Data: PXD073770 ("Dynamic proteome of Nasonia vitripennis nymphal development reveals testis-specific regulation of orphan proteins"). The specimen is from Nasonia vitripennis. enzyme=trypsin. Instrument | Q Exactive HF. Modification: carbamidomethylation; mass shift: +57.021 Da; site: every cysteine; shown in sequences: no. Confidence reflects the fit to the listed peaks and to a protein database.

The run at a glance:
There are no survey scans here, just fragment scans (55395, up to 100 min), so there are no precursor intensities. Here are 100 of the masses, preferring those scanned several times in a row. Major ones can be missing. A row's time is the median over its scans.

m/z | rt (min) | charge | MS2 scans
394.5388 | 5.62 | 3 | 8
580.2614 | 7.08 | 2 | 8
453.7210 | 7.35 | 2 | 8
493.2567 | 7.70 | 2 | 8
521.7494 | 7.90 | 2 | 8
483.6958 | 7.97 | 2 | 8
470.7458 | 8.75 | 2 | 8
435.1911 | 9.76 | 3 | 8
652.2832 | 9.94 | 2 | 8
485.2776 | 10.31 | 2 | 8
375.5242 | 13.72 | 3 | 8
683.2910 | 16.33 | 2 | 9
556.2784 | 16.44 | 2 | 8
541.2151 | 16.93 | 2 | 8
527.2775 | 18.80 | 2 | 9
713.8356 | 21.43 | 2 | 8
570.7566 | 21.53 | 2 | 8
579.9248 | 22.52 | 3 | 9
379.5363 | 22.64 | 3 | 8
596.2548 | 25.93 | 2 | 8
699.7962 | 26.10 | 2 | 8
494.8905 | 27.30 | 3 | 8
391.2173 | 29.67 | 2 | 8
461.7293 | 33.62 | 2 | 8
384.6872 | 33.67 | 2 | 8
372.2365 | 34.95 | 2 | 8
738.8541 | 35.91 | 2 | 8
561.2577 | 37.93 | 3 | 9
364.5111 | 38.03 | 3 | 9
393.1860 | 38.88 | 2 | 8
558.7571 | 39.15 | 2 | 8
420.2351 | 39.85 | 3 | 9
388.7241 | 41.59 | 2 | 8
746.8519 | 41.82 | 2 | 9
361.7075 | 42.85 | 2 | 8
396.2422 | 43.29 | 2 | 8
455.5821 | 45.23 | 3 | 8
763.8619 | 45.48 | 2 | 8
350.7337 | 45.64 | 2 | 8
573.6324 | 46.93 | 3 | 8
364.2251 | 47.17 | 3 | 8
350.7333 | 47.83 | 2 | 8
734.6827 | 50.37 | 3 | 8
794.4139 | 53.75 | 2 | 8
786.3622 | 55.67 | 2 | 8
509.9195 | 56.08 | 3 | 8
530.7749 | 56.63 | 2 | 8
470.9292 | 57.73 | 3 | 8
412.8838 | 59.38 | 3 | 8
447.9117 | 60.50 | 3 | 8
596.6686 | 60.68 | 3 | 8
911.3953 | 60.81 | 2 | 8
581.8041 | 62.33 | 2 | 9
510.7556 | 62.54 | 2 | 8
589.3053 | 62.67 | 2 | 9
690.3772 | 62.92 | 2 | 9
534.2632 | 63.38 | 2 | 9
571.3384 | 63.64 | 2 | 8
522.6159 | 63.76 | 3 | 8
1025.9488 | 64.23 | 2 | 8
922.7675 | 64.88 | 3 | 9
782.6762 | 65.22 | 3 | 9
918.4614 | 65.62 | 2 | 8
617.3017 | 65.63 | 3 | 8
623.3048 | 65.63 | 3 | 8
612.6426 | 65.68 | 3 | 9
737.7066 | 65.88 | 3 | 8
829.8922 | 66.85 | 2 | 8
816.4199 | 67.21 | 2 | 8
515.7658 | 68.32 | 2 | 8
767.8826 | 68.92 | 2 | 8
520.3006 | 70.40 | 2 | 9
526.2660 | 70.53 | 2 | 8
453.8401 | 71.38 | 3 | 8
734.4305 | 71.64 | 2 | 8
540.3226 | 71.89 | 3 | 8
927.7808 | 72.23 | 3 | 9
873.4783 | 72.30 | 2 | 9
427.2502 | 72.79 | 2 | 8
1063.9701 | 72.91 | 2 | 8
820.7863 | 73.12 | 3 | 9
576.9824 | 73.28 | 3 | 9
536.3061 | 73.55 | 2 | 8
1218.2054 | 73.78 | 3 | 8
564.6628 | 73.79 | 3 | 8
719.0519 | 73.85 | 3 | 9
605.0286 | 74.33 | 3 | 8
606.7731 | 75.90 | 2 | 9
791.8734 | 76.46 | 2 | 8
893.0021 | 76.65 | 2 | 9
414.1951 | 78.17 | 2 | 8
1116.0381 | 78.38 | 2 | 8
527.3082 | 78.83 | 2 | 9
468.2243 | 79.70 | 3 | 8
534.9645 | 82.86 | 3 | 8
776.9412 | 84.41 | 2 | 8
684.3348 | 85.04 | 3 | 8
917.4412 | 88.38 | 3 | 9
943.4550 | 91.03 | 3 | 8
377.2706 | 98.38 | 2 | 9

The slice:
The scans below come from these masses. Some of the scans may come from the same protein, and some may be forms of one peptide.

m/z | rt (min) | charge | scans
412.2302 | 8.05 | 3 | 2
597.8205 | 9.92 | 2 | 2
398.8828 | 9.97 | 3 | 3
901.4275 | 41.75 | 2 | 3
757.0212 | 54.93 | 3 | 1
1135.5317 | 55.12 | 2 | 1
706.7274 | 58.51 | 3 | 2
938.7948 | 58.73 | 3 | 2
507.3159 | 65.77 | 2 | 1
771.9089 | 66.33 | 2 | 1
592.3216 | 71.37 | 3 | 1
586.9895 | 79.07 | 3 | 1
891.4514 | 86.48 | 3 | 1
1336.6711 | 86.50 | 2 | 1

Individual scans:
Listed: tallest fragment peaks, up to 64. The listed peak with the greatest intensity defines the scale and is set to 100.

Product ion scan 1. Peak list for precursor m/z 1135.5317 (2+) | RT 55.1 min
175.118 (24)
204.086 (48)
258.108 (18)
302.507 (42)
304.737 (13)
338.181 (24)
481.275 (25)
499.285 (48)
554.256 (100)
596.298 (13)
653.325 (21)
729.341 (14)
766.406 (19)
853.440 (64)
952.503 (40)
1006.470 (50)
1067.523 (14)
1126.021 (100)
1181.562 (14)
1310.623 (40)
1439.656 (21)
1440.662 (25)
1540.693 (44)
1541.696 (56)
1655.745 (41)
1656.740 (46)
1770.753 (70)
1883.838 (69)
Assignment: EQKLDDTEENDVSLVSEYR via the M+1 peak - confident
Annotated peaks: y1 175.118, b2 258.108, y2 338.181, b4-H2O 481.275, b4 499.285, y4 554.256, b5-H2O 596.298, y5 653.325, b6 729.341, y6 766.406, y7 853.440, y8 952.503, y17^2 1006.470, y9 1067.523, prec-H2O^2 1126.021, y10 1181.562, y11 1310.623, y12 1439.656, y12 13C 1440.662, y13 1540.693, y13 13C 1541.696, y14 1655.745, y14 13C 1656.740, y15 1770.753, y16 1883.838

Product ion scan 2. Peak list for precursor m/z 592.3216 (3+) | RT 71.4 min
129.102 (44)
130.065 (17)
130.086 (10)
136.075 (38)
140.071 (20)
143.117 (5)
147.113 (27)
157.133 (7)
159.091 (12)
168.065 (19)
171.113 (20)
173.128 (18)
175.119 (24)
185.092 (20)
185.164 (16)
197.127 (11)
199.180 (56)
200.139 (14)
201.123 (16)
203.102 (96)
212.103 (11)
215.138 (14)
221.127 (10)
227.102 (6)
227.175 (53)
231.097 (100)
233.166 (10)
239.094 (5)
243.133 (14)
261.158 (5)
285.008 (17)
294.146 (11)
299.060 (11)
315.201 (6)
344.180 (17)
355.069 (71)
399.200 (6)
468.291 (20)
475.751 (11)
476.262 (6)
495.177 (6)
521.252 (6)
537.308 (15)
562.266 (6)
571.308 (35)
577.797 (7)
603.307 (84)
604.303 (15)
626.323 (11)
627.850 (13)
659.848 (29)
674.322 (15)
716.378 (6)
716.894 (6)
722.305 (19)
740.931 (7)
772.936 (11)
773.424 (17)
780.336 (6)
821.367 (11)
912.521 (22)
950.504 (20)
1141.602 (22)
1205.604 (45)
Assignment: TEIILPSLKELDEM(+15.99)K - confident
Annotated peaks: y1-H2O 129.102, y1-NH3 130.086, y1 147.113, a2 203.102, y3^2 212.103, b2 231.097, y2 294.146, b3 344.180, y10-CH4SO^2 571.308, y10^2 603.307, y11-CH4SO^2 627.850, y11^2 659.848, y12^2 716.378, y13-CH4SO^2 740.931, y13^2 772.936, y6 780.336, y10-CH4SO 1141.602, y10 1205.604

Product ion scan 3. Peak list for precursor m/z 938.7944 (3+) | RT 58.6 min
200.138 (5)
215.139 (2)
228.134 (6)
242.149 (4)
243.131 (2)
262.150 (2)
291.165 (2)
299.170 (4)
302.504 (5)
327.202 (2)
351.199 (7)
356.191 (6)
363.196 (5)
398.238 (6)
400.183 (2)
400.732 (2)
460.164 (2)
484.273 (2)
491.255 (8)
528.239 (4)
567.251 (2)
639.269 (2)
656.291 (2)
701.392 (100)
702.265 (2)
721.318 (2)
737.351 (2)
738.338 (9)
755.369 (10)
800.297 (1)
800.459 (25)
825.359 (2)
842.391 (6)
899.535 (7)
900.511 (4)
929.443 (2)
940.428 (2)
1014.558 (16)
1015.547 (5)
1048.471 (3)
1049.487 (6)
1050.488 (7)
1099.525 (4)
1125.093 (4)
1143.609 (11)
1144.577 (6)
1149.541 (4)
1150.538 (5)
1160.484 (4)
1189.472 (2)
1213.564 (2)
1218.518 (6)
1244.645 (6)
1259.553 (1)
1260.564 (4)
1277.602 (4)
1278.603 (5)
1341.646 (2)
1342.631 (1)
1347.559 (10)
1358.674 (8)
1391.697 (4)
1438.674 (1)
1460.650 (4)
Assignment: NLQGDQVSSGINNQNTEDVVPIQTSR via the M+1 peak - probable
Annotated peaks: a2 200.138, b2 228.134, internal-LQ 242.149, y2 262.150, internal-LQG 299.170, y6^2 351.199, b3 356.191, y3 363.196, internal-GDQV 400.183, y7^2 400.732, internal-NTED 460.164, y4 491.255, b5 528.239, b6-NH3 639.269, b6 656.291, y6 701.392, b7-H2O 737.351, b7-NH3 738.338, b7 755.369, y7 800.459, b8-NH3 825.359, b8 842.391, y8 899.535, b9 929.443, y9 1014.558, b11 1099.525, y10 1143.609, b12 1213.564, y11 1244.645, y12-NH3 1341.646, y12 1358.674, b14-NH3 1438.674

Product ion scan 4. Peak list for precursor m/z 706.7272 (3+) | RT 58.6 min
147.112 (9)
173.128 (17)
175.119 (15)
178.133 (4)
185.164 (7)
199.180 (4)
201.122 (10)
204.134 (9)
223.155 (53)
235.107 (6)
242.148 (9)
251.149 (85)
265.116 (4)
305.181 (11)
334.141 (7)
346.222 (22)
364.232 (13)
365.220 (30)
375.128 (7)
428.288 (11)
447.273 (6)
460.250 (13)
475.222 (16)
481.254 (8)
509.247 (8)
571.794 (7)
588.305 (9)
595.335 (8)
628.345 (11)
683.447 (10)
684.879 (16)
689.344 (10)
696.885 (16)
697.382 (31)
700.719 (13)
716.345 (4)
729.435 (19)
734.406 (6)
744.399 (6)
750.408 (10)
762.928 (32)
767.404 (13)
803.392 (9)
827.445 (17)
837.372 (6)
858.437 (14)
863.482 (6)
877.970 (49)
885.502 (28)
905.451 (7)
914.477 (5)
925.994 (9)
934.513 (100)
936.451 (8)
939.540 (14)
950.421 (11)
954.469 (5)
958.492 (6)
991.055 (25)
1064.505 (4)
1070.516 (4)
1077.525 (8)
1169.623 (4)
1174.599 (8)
Assignment: HLLTEGVIISPNDIRPTSR - confident
Annotated peaks: internal-IS-CO 173.128, y1 175.119, internal-IS 201.122, a2 223.155, b2 251.149, b3-H2O 346.222, b3 364.232, y6^2 365.220, b4-H2O 447.273, y4 460.250, y10^2 571.794, y11^2 628.345, y12^2 684.879, prec-H2O^3 700.719, y6 729.435, y13^2 734.406, b7 750.408, y14^2 762.928, y15^2 827.445, b8 863.482, y16^2 877.970, y17-NH3^2 925.994, y17^2 934.513, y8 958.492, y18^2 991.055

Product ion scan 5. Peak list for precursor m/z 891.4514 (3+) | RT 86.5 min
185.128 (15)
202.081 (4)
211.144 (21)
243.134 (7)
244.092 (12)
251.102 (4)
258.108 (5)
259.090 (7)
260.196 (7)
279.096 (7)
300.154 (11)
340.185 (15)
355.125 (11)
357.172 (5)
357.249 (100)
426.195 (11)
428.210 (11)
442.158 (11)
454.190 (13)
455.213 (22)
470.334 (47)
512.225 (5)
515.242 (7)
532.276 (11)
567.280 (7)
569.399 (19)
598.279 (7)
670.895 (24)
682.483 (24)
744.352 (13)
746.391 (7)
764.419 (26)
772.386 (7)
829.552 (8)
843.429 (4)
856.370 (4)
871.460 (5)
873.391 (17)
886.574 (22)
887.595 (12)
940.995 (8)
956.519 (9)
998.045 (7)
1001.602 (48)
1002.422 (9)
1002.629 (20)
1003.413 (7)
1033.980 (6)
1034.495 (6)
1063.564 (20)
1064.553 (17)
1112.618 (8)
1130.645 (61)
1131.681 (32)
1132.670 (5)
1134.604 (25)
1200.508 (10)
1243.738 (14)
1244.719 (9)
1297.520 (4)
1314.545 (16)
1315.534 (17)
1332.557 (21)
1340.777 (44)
Assignment: ALDQSTQEEESNPLEDGFIVLPLK - confident
Annotated peaks: b2 185.128, internal-SN 202.081, internal-PL 211.144, internal-LE 243.134, internal-DQ 244.092, internal-QE 258.108, internal-EE 259.090, y2 260.196, b3 300.154, internal-PLE 340.185, y3 357.249, b4 428.210, internal-PLED 455.213, y4 470.334, b5 515.242, y5 569.399, b6-H2O 598.279, y12^2 670.895, y6 682.483, b7 744.352, y7 829.552, b8-NH3 856.370, b8 873.391, y8 886.574, y9 1001.602, y10 1130.645, b11-H2O 1200.508, y11 1243.738, b12-H2O 1314.545, b12-NH3 1315.534, b12 1332.557, y12 1340.777

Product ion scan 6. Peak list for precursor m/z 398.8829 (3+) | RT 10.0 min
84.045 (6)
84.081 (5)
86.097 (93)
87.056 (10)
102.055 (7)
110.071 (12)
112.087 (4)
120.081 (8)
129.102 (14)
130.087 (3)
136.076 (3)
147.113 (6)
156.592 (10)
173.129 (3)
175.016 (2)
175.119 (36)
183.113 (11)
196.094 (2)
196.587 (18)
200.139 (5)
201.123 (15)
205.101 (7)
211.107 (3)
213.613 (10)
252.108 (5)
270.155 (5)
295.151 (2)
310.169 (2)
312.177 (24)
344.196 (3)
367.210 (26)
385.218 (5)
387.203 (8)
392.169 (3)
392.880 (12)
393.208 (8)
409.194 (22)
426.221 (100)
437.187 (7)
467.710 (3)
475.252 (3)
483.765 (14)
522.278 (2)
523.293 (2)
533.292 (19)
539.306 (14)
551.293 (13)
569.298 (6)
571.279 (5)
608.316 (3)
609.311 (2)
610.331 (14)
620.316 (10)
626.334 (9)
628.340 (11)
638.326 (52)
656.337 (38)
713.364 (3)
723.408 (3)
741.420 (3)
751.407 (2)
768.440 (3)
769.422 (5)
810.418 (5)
Assignment: EVRPSSINHR - confident
Annotated peaks: imm E-H2O 84.045, imm L/I 86.097, imm N 87.056, a1 102.055, imm H 110.071, imm R-NH3 112.087, y2^2 156.592, y1 175.119, a2 201.123, y3-NH3^2 205.101, b2-H2O 211.107, y3^2 213.613, internal-NH 252.108, y4^2 270.155, y2-NH3 295.151, y2 312.177, b3-H2O 367.210, b3 385.218, prec-H2O^3 392.880, prec-NH3^3 393.208, y3-NH3 409.194, y3 426.221, y8-NH3^2 475.252, y8^2 483.765, y4-NH3 522.278, y9^2 533.292, y4 539.306, b5-H2O 551.293, b5 569.298, y5-H2O 608.316, y5-NH3 609.311, y5 626.334, a6 628.340, b6-H2O 638.326, b6 656.337, y6 713.364, a7 741.420, b7-H2O 751.407, b7 769.422, y7 810.418

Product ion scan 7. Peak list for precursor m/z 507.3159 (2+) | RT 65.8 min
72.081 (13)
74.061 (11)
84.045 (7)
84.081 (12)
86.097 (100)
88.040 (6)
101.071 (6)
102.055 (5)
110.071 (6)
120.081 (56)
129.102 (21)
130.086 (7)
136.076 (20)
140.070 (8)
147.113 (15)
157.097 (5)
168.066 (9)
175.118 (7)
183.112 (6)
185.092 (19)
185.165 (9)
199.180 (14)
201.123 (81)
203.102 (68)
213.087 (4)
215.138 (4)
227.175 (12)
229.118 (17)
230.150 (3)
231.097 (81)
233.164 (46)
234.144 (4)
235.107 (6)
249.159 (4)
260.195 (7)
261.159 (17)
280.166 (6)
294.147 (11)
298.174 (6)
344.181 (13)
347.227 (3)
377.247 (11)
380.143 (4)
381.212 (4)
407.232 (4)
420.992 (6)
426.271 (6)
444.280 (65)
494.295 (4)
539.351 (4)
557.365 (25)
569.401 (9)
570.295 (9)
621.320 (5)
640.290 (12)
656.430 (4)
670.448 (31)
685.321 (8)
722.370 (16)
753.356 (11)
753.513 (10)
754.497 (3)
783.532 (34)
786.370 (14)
Relative to scan 2, this peptide measures about 761.33 Da lighter. The peaks in common include scan 2's b2, b3 and y1. Shifted by that mass: that scan's y10 to 444.280 (y4 here).
Assignment: TEIILPSLK - confident
Annotated peaks: a1 74.061, imm E-H2O 84.045, imm K-NH3 84.081, imm L/I 86.097, imm E 102.055, y1-H2O 129.102, y1-NH3 130.086, y1 147.113, internal-PS-CO 157.097, internal-SL-H2O 183.112, internal-PS 185.092, internal-II-CO 199.180, internal-SL 201.123, a2 203.102, b2-H2O 213.087, internal-II 227.175, b2 231.097, y2 260.195, internal-LPS-H2O 280.166, internal-LPS 298.174, b3 344.181, y3 347.227, y4-H2O 426.271, y4 444.280, y5-H2O 539.351, y5 557.365, y6 670.448, y7 783.532

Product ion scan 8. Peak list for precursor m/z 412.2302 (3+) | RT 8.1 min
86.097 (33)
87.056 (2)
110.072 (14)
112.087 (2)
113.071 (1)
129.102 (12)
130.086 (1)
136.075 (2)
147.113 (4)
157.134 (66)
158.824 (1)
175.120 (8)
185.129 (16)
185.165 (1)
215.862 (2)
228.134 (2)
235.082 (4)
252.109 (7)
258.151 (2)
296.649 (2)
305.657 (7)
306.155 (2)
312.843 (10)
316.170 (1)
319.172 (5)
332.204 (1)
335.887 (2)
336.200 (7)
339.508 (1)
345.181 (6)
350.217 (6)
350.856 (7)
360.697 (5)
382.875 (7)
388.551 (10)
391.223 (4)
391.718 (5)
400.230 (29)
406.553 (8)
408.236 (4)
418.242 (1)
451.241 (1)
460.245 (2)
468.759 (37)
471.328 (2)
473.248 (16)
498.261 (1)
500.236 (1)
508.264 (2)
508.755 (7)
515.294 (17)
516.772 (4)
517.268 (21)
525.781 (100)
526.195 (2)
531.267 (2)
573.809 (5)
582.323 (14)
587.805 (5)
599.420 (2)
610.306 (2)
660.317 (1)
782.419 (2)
Assignment: ALNHQRPVGSR - confident
Annotated peaks: imm L/I 86.097, imm N 87.056, imm H 110.072, imm R-NH3 112.087, a2 157.134, y1 175.120, b2 185.129, internal-LN 228.134, internal-NH 252.109, y5^2 258.151, y8^3 312.843, y3 319.172, y6^2 336.200, y9^3 350.856, b6^2 360.697, y10^3 388.551, y7-H2O^2 391.223, y7-NH3^2 391.718, y7^2 400.230, prec-NH3^3 406.553, y4 418.242, y8-NH3^2 460.245, y8^2 468.759, y5 515.294, y9-H2O^2 516.772, y9-NH3^2 517.268, y9^2 525.781, y10-NH3^2 573.809, y10^2 582.323

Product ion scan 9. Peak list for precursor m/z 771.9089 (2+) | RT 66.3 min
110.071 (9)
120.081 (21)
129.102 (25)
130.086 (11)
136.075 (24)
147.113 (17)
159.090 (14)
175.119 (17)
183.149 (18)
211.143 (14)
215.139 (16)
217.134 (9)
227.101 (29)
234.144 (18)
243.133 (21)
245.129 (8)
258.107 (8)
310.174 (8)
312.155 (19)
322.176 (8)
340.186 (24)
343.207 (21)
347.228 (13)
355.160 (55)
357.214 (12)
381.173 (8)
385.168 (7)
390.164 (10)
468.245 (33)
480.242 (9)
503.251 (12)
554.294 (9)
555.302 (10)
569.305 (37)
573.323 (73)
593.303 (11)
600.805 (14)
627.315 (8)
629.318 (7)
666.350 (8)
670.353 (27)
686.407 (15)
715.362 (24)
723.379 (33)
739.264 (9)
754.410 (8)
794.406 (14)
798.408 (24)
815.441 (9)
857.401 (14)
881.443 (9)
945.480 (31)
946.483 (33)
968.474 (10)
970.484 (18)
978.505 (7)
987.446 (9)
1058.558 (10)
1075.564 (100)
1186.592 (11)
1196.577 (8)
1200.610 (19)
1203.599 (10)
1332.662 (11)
Assignment: LPEQPYEIPELSK - confident
Annotated peaks: y1-H2O 129.102, y1-NH3 130.086, imm Y 136.075, y1 147.113, a2 183.149, b2 211.143, internal-EI-CO 215.139, internal-PE 227.101, y2 234.144, internal-EI 243.133, internal-EQ 258.107, b3-H2O 322.176, b3 340.186, y3 347.228, internal-PEQ 355.160, internal-PYE 390.164, b4 468.245, internal-PYEI 503.251, y5 573.323, y6 686.407, y12^2 715.362, y7 815.441, b7 857.401, b8 970.484, y8 978.505, y9 1075.564, y10-NH3 1186.592, b10 1196.577, y11 1332.662

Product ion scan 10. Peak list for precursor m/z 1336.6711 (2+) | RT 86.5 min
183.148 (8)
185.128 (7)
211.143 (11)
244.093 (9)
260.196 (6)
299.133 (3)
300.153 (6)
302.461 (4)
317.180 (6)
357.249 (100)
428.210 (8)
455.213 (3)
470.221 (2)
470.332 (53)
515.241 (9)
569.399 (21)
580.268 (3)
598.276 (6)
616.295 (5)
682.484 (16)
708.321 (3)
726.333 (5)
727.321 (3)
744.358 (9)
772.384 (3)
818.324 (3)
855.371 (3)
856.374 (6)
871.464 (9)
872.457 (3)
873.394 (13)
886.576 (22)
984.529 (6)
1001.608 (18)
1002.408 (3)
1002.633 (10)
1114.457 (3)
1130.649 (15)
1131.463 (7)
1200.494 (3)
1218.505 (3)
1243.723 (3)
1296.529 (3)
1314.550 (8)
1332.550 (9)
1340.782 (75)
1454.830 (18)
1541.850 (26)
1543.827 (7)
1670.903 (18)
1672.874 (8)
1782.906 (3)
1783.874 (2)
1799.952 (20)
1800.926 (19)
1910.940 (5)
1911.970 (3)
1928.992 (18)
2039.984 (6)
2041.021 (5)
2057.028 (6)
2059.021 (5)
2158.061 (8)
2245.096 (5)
Same neutral mass as scan 5, in a different charge state and at about the same time. Recurring here: scan 5's y4, y5, y6, y8, y9, y10, y11 and y12.
Assignment: ALDQSTQEEESNPLEDGFIVLPLK - confident
Annotated peaks: internal-PL-CO 183.148, b2 185.128, internal-PL 211.143, internal-DQ 244.093, y2 260.196, internal-SNP 299.133, b3 300.153, y3 357.249, b4 428.210, internal-PLED 455.213, y4 470.332, b5 515.241, y5 569.399, b6-H2O 598.276, b6 616.295, y6 682.484, b7-H2O 726.333, b7-NH3 727.321, b7 744.358, b8-H2O 855.371, b8-NH3 856.374, b8 873.394, y8 886.576, y9 1001.608, b10-NH3 1114.457, y10 1130.649, b10 1131.463, b11-H2O 1200.494, b11 1218.505, y11 1243.723, b12-H2O 1314.550, b12 1332.550, y12 1340.782, y13 1454.830, y14 1541.850, y15 1670.903, y16-NH3 1782.906, y16 1799.952, y17-H2O 1910.940, y17-NH3 1911.970, y17 1928.992, y18-NH3 2039.984, y18 2057.028, y19 2158.061, y20 2245.096

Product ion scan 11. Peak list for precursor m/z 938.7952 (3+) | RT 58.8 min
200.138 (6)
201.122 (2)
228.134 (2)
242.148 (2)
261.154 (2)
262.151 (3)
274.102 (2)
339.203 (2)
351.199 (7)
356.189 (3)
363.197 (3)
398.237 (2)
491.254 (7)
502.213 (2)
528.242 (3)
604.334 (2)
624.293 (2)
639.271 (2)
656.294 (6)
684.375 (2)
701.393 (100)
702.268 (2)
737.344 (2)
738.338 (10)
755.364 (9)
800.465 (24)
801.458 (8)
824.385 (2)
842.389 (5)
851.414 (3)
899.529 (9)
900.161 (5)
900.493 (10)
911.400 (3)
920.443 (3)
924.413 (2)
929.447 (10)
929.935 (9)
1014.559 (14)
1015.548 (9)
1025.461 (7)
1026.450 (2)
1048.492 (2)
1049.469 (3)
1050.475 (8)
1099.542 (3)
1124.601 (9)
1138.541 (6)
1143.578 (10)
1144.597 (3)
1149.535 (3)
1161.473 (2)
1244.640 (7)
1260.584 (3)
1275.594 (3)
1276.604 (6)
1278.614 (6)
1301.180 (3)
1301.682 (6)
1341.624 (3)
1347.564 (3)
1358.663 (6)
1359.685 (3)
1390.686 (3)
Assignment: NLQGDQVSSGINNQNTEDVVPIQTSR via the M+1 peak - probable
Annotated peaks: a2 200.138, b2 228.134, internal-LQ 242.148, y2 262.151, internal-PIQ 339.203, y6^2 351.199, b3 356.189, y3 363.197, y4 491.254, b5 528.242, y5 604.334, b6-NH3 639.271, b6 656.294, y6-NH3 684.375, y6 701.393, b7-H2O 737.344, b7-NH3 738.338, b7 755.364, y7 800.465, b8-H2O 824.385, b8 842.389, y8 899.529, b9-H2O 911.400, b9 929.447, y9 1014.559, b11 1099.542, y10 1143.578, y11 1244.640, y25-NH3^2 1341.624, y12 1358.663

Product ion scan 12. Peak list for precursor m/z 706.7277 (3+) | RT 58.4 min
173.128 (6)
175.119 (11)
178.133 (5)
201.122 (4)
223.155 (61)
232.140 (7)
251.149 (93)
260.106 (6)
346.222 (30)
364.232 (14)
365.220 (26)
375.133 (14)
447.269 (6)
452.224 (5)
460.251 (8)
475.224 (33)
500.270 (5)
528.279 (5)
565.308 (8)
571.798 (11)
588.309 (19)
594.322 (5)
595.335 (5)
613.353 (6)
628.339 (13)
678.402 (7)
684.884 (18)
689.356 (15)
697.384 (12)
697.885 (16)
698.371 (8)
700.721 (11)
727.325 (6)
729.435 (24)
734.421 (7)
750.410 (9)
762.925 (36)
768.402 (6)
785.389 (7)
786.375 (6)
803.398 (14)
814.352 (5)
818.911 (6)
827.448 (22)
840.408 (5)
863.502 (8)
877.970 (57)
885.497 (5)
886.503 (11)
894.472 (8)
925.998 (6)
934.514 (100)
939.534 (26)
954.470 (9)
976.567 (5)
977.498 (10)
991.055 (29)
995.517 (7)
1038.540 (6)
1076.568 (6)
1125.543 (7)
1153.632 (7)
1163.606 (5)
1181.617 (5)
The same precursor as scan 4 and at about the same time. The peaks in common include scan 4's y11^2, y12^2, y13^2, y14^2, y15^2, y16^2, y17^2 and y18^2.
Assignment: HLLTEGVIISPNDIRPTSR - confident
Annotated peaks: internal-IS-CO 173.128, y1 175.119, internal-IS 201.122, a2 223.155, b2 251.149, b3-H2O 346.222, b3 364.232, y6^2 365.220, b4-H2O 447.269, y4 460.251, y9^2 528.279, y10^2 571.798, b5 594.322, y11^2 628.339, y12^2 684.884, prec-H2O^3 700.721, y6 729.435, y13^2 734.421, b7 750.410, y14^2 762.925, y15^2 827.448, b8 863.502, y16^2 877.970, y17-NH3^2 925.998, y17^2 934.514, y18^2 991.055

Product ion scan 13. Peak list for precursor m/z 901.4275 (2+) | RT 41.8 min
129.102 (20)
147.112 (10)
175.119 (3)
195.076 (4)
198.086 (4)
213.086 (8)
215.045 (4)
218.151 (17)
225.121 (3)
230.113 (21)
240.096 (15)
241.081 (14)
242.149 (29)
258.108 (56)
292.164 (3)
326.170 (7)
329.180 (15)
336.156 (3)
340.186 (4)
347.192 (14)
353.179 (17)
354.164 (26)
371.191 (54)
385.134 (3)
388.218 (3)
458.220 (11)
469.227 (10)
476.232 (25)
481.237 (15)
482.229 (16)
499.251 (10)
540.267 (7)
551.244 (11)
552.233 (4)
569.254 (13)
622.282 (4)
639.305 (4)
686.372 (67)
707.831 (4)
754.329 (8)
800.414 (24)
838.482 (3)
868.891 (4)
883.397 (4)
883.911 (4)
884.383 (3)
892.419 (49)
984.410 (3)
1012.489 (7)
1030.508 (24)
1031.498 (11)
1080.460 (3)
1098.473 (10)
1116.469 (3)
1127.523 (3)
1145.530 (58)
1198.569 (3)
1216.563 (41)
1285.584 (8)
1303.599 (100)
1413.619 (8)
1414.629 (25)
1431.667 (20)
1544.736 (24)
Assignment: QELQSADETNPIEEAK - confident
Annotated peaks: y1-H2O 129.102, y1 147.112, y2 218.151, a2 230.113, b2-H2O 240.096, b2-NH3 241.081, internal-LQ 242.149, b2 258.108, y3-H2O 329.180, internal-PIE 340.186, y3 347.192, b3-H2O 353.179, b3-NH3 354.164, b3 371.191, y4-H2O 458.220, internal-PIEE 469.227, y4 476.232, b4-H2O 481.237, b4-NH3 482.229, b4 499.251, internal-PIEEA 540.267, b5-NH3 569.254, b6-H2O 639.305, y6 686.372, b7-H2O 754.329, y7 800.414, prec-H2O^2 892.419, y9-H2O 1012.489, y9 1030.508, b10-H2O 1098.473, b10 1116.469, y10-H2O 1127.523, y10 1145.530, y11-H2O 1198.569, y11 1216.563, y12-H2O 1285.584, y12 1303.599, y13-NH3 1414.629, y13 1431.667, y14 1544.736

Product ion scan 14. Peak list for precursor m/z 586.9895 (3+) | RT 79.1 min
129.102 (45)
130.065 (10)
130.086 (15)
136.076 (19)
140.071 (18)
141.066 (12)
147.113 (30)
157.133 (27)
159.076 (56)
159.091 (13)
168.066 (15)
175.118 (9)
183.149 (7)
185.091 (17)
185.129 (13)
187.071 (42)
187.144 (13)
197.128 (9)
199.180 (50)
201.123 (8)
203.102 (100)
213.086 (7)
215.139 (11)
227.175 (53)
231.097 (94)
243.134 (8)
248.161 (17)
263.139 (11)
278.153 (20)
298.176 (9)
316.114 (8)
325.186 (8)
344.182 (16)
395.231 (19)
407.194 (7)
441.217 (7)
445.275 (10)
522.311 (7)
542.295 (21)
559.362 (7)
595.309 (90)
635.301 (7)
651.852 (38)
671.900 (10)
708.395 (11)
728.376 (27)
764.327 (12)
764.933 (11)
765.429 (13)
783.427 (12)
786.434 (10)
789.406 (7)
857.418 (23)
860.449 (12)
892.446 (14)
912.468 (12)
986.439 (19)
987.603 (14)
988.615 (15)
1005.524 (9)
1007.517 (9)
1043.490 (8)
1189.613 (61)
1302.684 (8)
Against scan 2, the neutral mass is about 16.00 Da lighter. Recurring here: that scan's b2, b3 and y1. Shifted by that mass, divided by the ion's charge: scan 2's y2 to 278.153, y10 to 1189.613, y10^2 to 595.309, y11^2 to 651.852, y12^2 to 708.395.
Assignment: TEIILPSLKELDEMK - confident
Annotated peaks: y1-H2O 129.102, y1-NH3 130.086, y1 147.113, internal-PS 185.091, internal-II-CO 199.180, internal-SL 201.123, a2 203.102, b2-H2O 213.086, internal-EI-CO 215.139, internal-II 227.175, b2 231.097, internal-EI 243.134, y2 278.153, internal-LPS 298.176, b3 344.182, y3 407.194, y10^2 595.309, y5 635.301, y11^2 651.852, y12^2 708.395, y13^2 764.933, y13^2 13C 765.429, y7 892.446, y8 1005.524, y10 1189.613, y11 1302.684
Further peaks fit a co-eluting peptide: DAEEWFFTK/2 at m/z 586.77, with b2 187.071, y2 248.161, b3 316.114, y3 395.231, y4 542.295, y5 728.376, y6 857.418

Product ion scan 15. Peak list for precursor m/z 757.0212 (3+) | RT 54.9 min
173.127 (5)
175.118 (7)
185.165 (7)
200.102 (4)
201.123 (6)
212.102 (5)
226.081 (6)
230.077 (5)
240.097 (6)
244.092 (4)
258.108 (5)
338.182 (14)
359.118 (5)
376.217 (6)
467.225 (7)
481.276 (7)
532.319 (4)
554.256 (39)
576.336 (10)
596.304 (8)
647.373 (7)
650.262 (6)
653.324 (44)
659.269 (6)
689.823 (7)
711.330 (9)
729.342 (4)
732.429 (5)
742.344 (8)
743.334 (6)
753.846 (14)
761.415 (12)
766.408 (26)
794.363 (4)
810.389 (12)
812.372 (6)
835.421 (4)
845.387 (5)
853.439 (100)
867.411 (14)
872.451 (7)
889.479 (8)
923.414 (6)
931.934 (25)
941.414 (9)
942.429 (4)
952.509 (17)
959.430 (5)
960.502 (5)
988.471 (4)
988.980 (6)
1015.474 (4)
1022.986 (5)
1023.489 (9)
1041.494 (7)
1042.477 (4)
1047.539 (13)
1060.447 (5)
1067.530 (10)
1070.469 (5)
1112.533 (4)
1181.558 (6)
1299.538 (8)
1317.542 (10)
Assignment: EQKLDDTEENDVSLVSEYR - confident
Annotated peaks: internal-SL-CO 173.127, y1 175.118, internal-SL 201.123, internal-EN-H2O 226.081, internal-ND 230.077, b2-H2O 240.097, internal-EN 244.092, b2 258.108, y2 338.182, internal-END 359.118, y3 467.225, b4-H2O 481.276, y4 554.256, b5-H2O 596.304, y5 653.324, b11^2 659.269, b6-H2O 711.330, b6 729.342, y6 766.408, b7-H2O 812.372, y7 853.439, b8-H2O 941.414, y16^2 942.429, y8 952.509, b8 959.430, y9 1067.530, b9-H2O 1070.469, b11-H2O 1299.538, b11 1317.542

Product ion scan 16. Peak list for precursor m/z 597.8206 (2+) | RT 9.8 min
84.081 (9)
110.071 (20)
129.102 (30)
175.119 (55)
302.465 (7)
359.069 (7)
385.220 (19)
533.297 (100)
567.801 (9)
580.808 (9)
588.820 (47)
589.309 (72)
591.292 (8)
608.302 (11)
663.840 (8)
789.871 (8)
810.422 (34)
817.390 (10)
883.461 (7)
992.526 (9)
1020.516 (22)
The same neutral mass as scan 6, at another charge and at about the same time. Recurring here: that scan's b3, y1, y7 and y9^2.
Assignment: EVRPSSINHR - probable
Annotated peaks: imm H 110.071, y1 175.119, b3 385.220, y9^2 533.297, prec-H2O^2 588.820, prec-NH3^2 589.309, y7 810.422, b8 883.461, a9 992.526, b9 1020.516

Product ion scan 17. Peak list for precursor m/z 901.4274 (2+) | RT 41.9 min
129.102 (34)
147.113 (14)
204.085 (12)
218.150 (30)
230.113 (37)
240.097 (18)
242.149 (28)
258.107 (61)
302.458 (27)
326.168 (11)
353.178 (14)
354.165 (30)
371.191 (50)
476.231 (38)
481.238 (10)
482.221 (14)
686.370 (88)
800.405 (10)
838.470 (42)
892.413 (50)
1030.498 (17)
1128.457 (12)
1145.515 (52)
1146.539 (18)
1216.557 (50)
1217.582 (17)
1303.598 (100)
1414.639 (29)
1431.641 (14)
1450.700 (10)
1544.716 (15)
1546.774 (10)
The same precursor as scan 13 and at about the same time. Recurring here: that scan's y6, y7, y9, y10, y11, y12, y13 and y14.
Assignment: QELQSADETNPIEEAK - confident
Annotated peaks: y1-H2O 129.102, y1 147.113, y2 218.150, a2 230.113, b2-H2O 240.097, internal-LQ 242.149, b2 258.107, b3-H2O 353.178, b3-NH3 354.165, b3 371.191, y4 476.231, b4-H2O 481.238, b4-NH3 482.221, y6 686.370, y7 800.405, prec-H2O^2 892.413, y9 1030.498, y10 1145.515, y11 1216.557, y12 1303.598, y13-NH3 1414.639, y13 1431.641, y14 1544.716

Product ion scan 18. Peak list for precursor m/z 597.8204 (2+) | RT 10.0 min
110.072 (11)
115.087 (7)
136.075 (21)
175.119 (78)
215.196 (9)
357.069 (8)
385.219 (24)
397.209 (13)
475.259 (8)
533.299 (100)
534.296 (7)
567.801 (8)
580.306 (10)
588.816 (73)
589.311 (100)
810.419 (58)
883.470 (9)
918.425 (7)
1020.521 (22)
The same precursor as scan 16 and at about the same time. The peaks in common include that scan's b3, b8, b9, y1, y7 and y9^2.
Assignment: EVRPSSINHR - probable
Annotated peaks: imm H 110.072, y1 175.119, b3 385.219, y9^2 533.299, prec-H2O^2 588.816, prec-NH3^2 589.311, y7 810.419, b8 883.470, b9 1020.521

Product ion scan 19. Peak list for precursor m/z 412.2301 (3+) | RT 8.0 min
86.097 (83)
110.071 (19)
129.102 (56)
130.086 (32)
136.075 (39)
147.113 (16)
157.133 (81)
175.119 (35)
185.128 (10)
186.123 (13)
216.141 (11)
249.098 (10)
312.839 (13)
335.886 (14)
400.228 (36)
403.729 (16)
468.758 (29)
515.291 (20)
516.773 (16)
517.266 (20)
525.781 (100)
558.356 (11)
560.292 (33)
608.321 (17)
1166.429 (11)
Same precursor as scan 8 and at about the same time. Recurring here: that scan's b2, y1, y5, y7^2, y8^2, y8^3 and y9^2.
Assignment: ALNHQRPVGSR - confident
Annotated peaks: imm L/I 86.097, imm H 110.071, a2 157.133, y1 175.119, b2 185.128, y8^3 312.839, y7^2 400.228, y8^2 468.758, y5 515.291, y9-H2O^2 516.773, y9-NH3^2 517.266, y9^2 525.781

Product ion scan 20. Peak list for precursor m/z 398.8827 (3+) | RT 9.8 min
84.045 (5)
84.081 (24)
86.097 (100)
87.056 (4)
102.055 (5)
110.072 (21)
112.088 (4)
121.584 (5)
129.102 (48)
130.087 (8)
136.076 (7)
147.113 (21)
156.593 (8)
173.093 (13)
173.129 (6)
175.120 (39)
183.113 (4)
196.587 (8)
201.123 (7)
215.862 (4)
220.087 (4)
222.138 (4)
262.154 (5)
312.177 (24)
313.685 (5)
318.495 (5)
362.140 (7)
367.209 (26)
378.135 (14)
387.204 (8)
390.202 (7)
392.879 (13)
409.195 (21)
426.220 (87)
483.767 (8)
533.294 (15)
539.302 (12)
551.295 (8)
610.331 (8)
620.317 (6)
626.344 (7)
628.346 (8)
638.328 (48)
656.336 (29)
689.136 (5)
The same precursor as scan 6 and at about the same time. Shared peaks include that scan's y1, y2, y2^2, y3, y4, y5, y8^2 and y9^2.
Assignment: EVRPSSINHR - confident
Annotated peaks: imm E-H2O 84.045, imm L/I 86.097, imm N 87.056, a1 102.055, imm H 110.072, imm R-NH3 112.088, y2^2 156.593, y1 175.120, a2 201.123, y2 312.177, b3-H2O 367.209, prec-H2O^3 392.879, y3-NH3 409.195, y3 426.220, y8^2 483.767, y9^2 533.294, y4 539.302, b5-H2O 551.295, y5 626.344, a6 628.346, b6-H2O 638.328, b6 656.336

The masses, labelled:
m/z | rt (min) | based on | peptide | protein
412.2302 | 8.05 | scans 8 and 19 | ALNHQRPVGSR | Uncharacterized protein (A0A7M7HC73)
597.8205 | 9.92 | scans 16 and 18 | EVRPSSINHR | Uncharacterized protein (A0A7M7HC73)
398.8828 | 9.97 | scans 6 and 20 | EVRPSSINHR | Uncharacterized protein (A0A7M7HC73)
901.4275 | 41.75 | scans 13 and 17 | QELQSADETNPIEEAK | Uncharacterized protein (A0A7M7HC73)
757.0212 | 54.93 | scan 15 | EQKLDDTEENDVSLVSEYR | Uncharacterized protein (A0A7M7HC73)
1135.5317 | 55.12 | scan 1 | EQKLDDTEENDVSLVSEYR via the M+1 peak | Uncharacterized protein (A0A7M7HC73)
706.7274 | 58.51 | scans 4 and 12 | HLLTEGVIISPNDIRPTSR | Uncharacterized protein (A0A7M7HC73)
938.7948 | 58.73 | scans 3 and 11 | NLQGDQVSSGINNQNTEDVVPIQTSR via the M+1 peak | Uncharacterized protein (A0A7M7HC73)
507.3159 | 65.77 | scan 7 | TEIILPSLK | Uncharacterized protein (A0A7M7HC73)
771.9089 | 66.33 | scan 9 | LPEQPYEIPELSK | Uncharacterized protein (A0A7M7HC73)
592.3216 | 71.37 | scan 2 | TEIILPSLKELDEM(+15.99)K | Uncharacterized protein (A0A7M7HC73)
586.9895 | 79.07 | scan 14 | TEIILPSLKELDEMK | Uncharacterized protein (A0A7M7HC73)
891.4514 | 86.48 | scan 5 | ALDQSTQEEESNPLEDGFIVLPLK | Uncharacterized protein (A0A7M7HC73)
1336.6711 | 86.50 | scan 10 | ALDQSTQEEESNPLEDGFIVLPLK | Uncharacterized protein (A0A7M7HC73)

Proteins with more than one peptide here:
- Scans 1, 2, 3, 4, 5, 6, 7, 8, 9, 10, 11, 12, 13, 14, 15, 16, 17, 18, 19 and 20: 10 peptides of Uncharacterized protein (A0A7M7HC73). These scans cover residues 35-100, 103-147, 182-191, 229-241 and 247-265 of its 302 residues.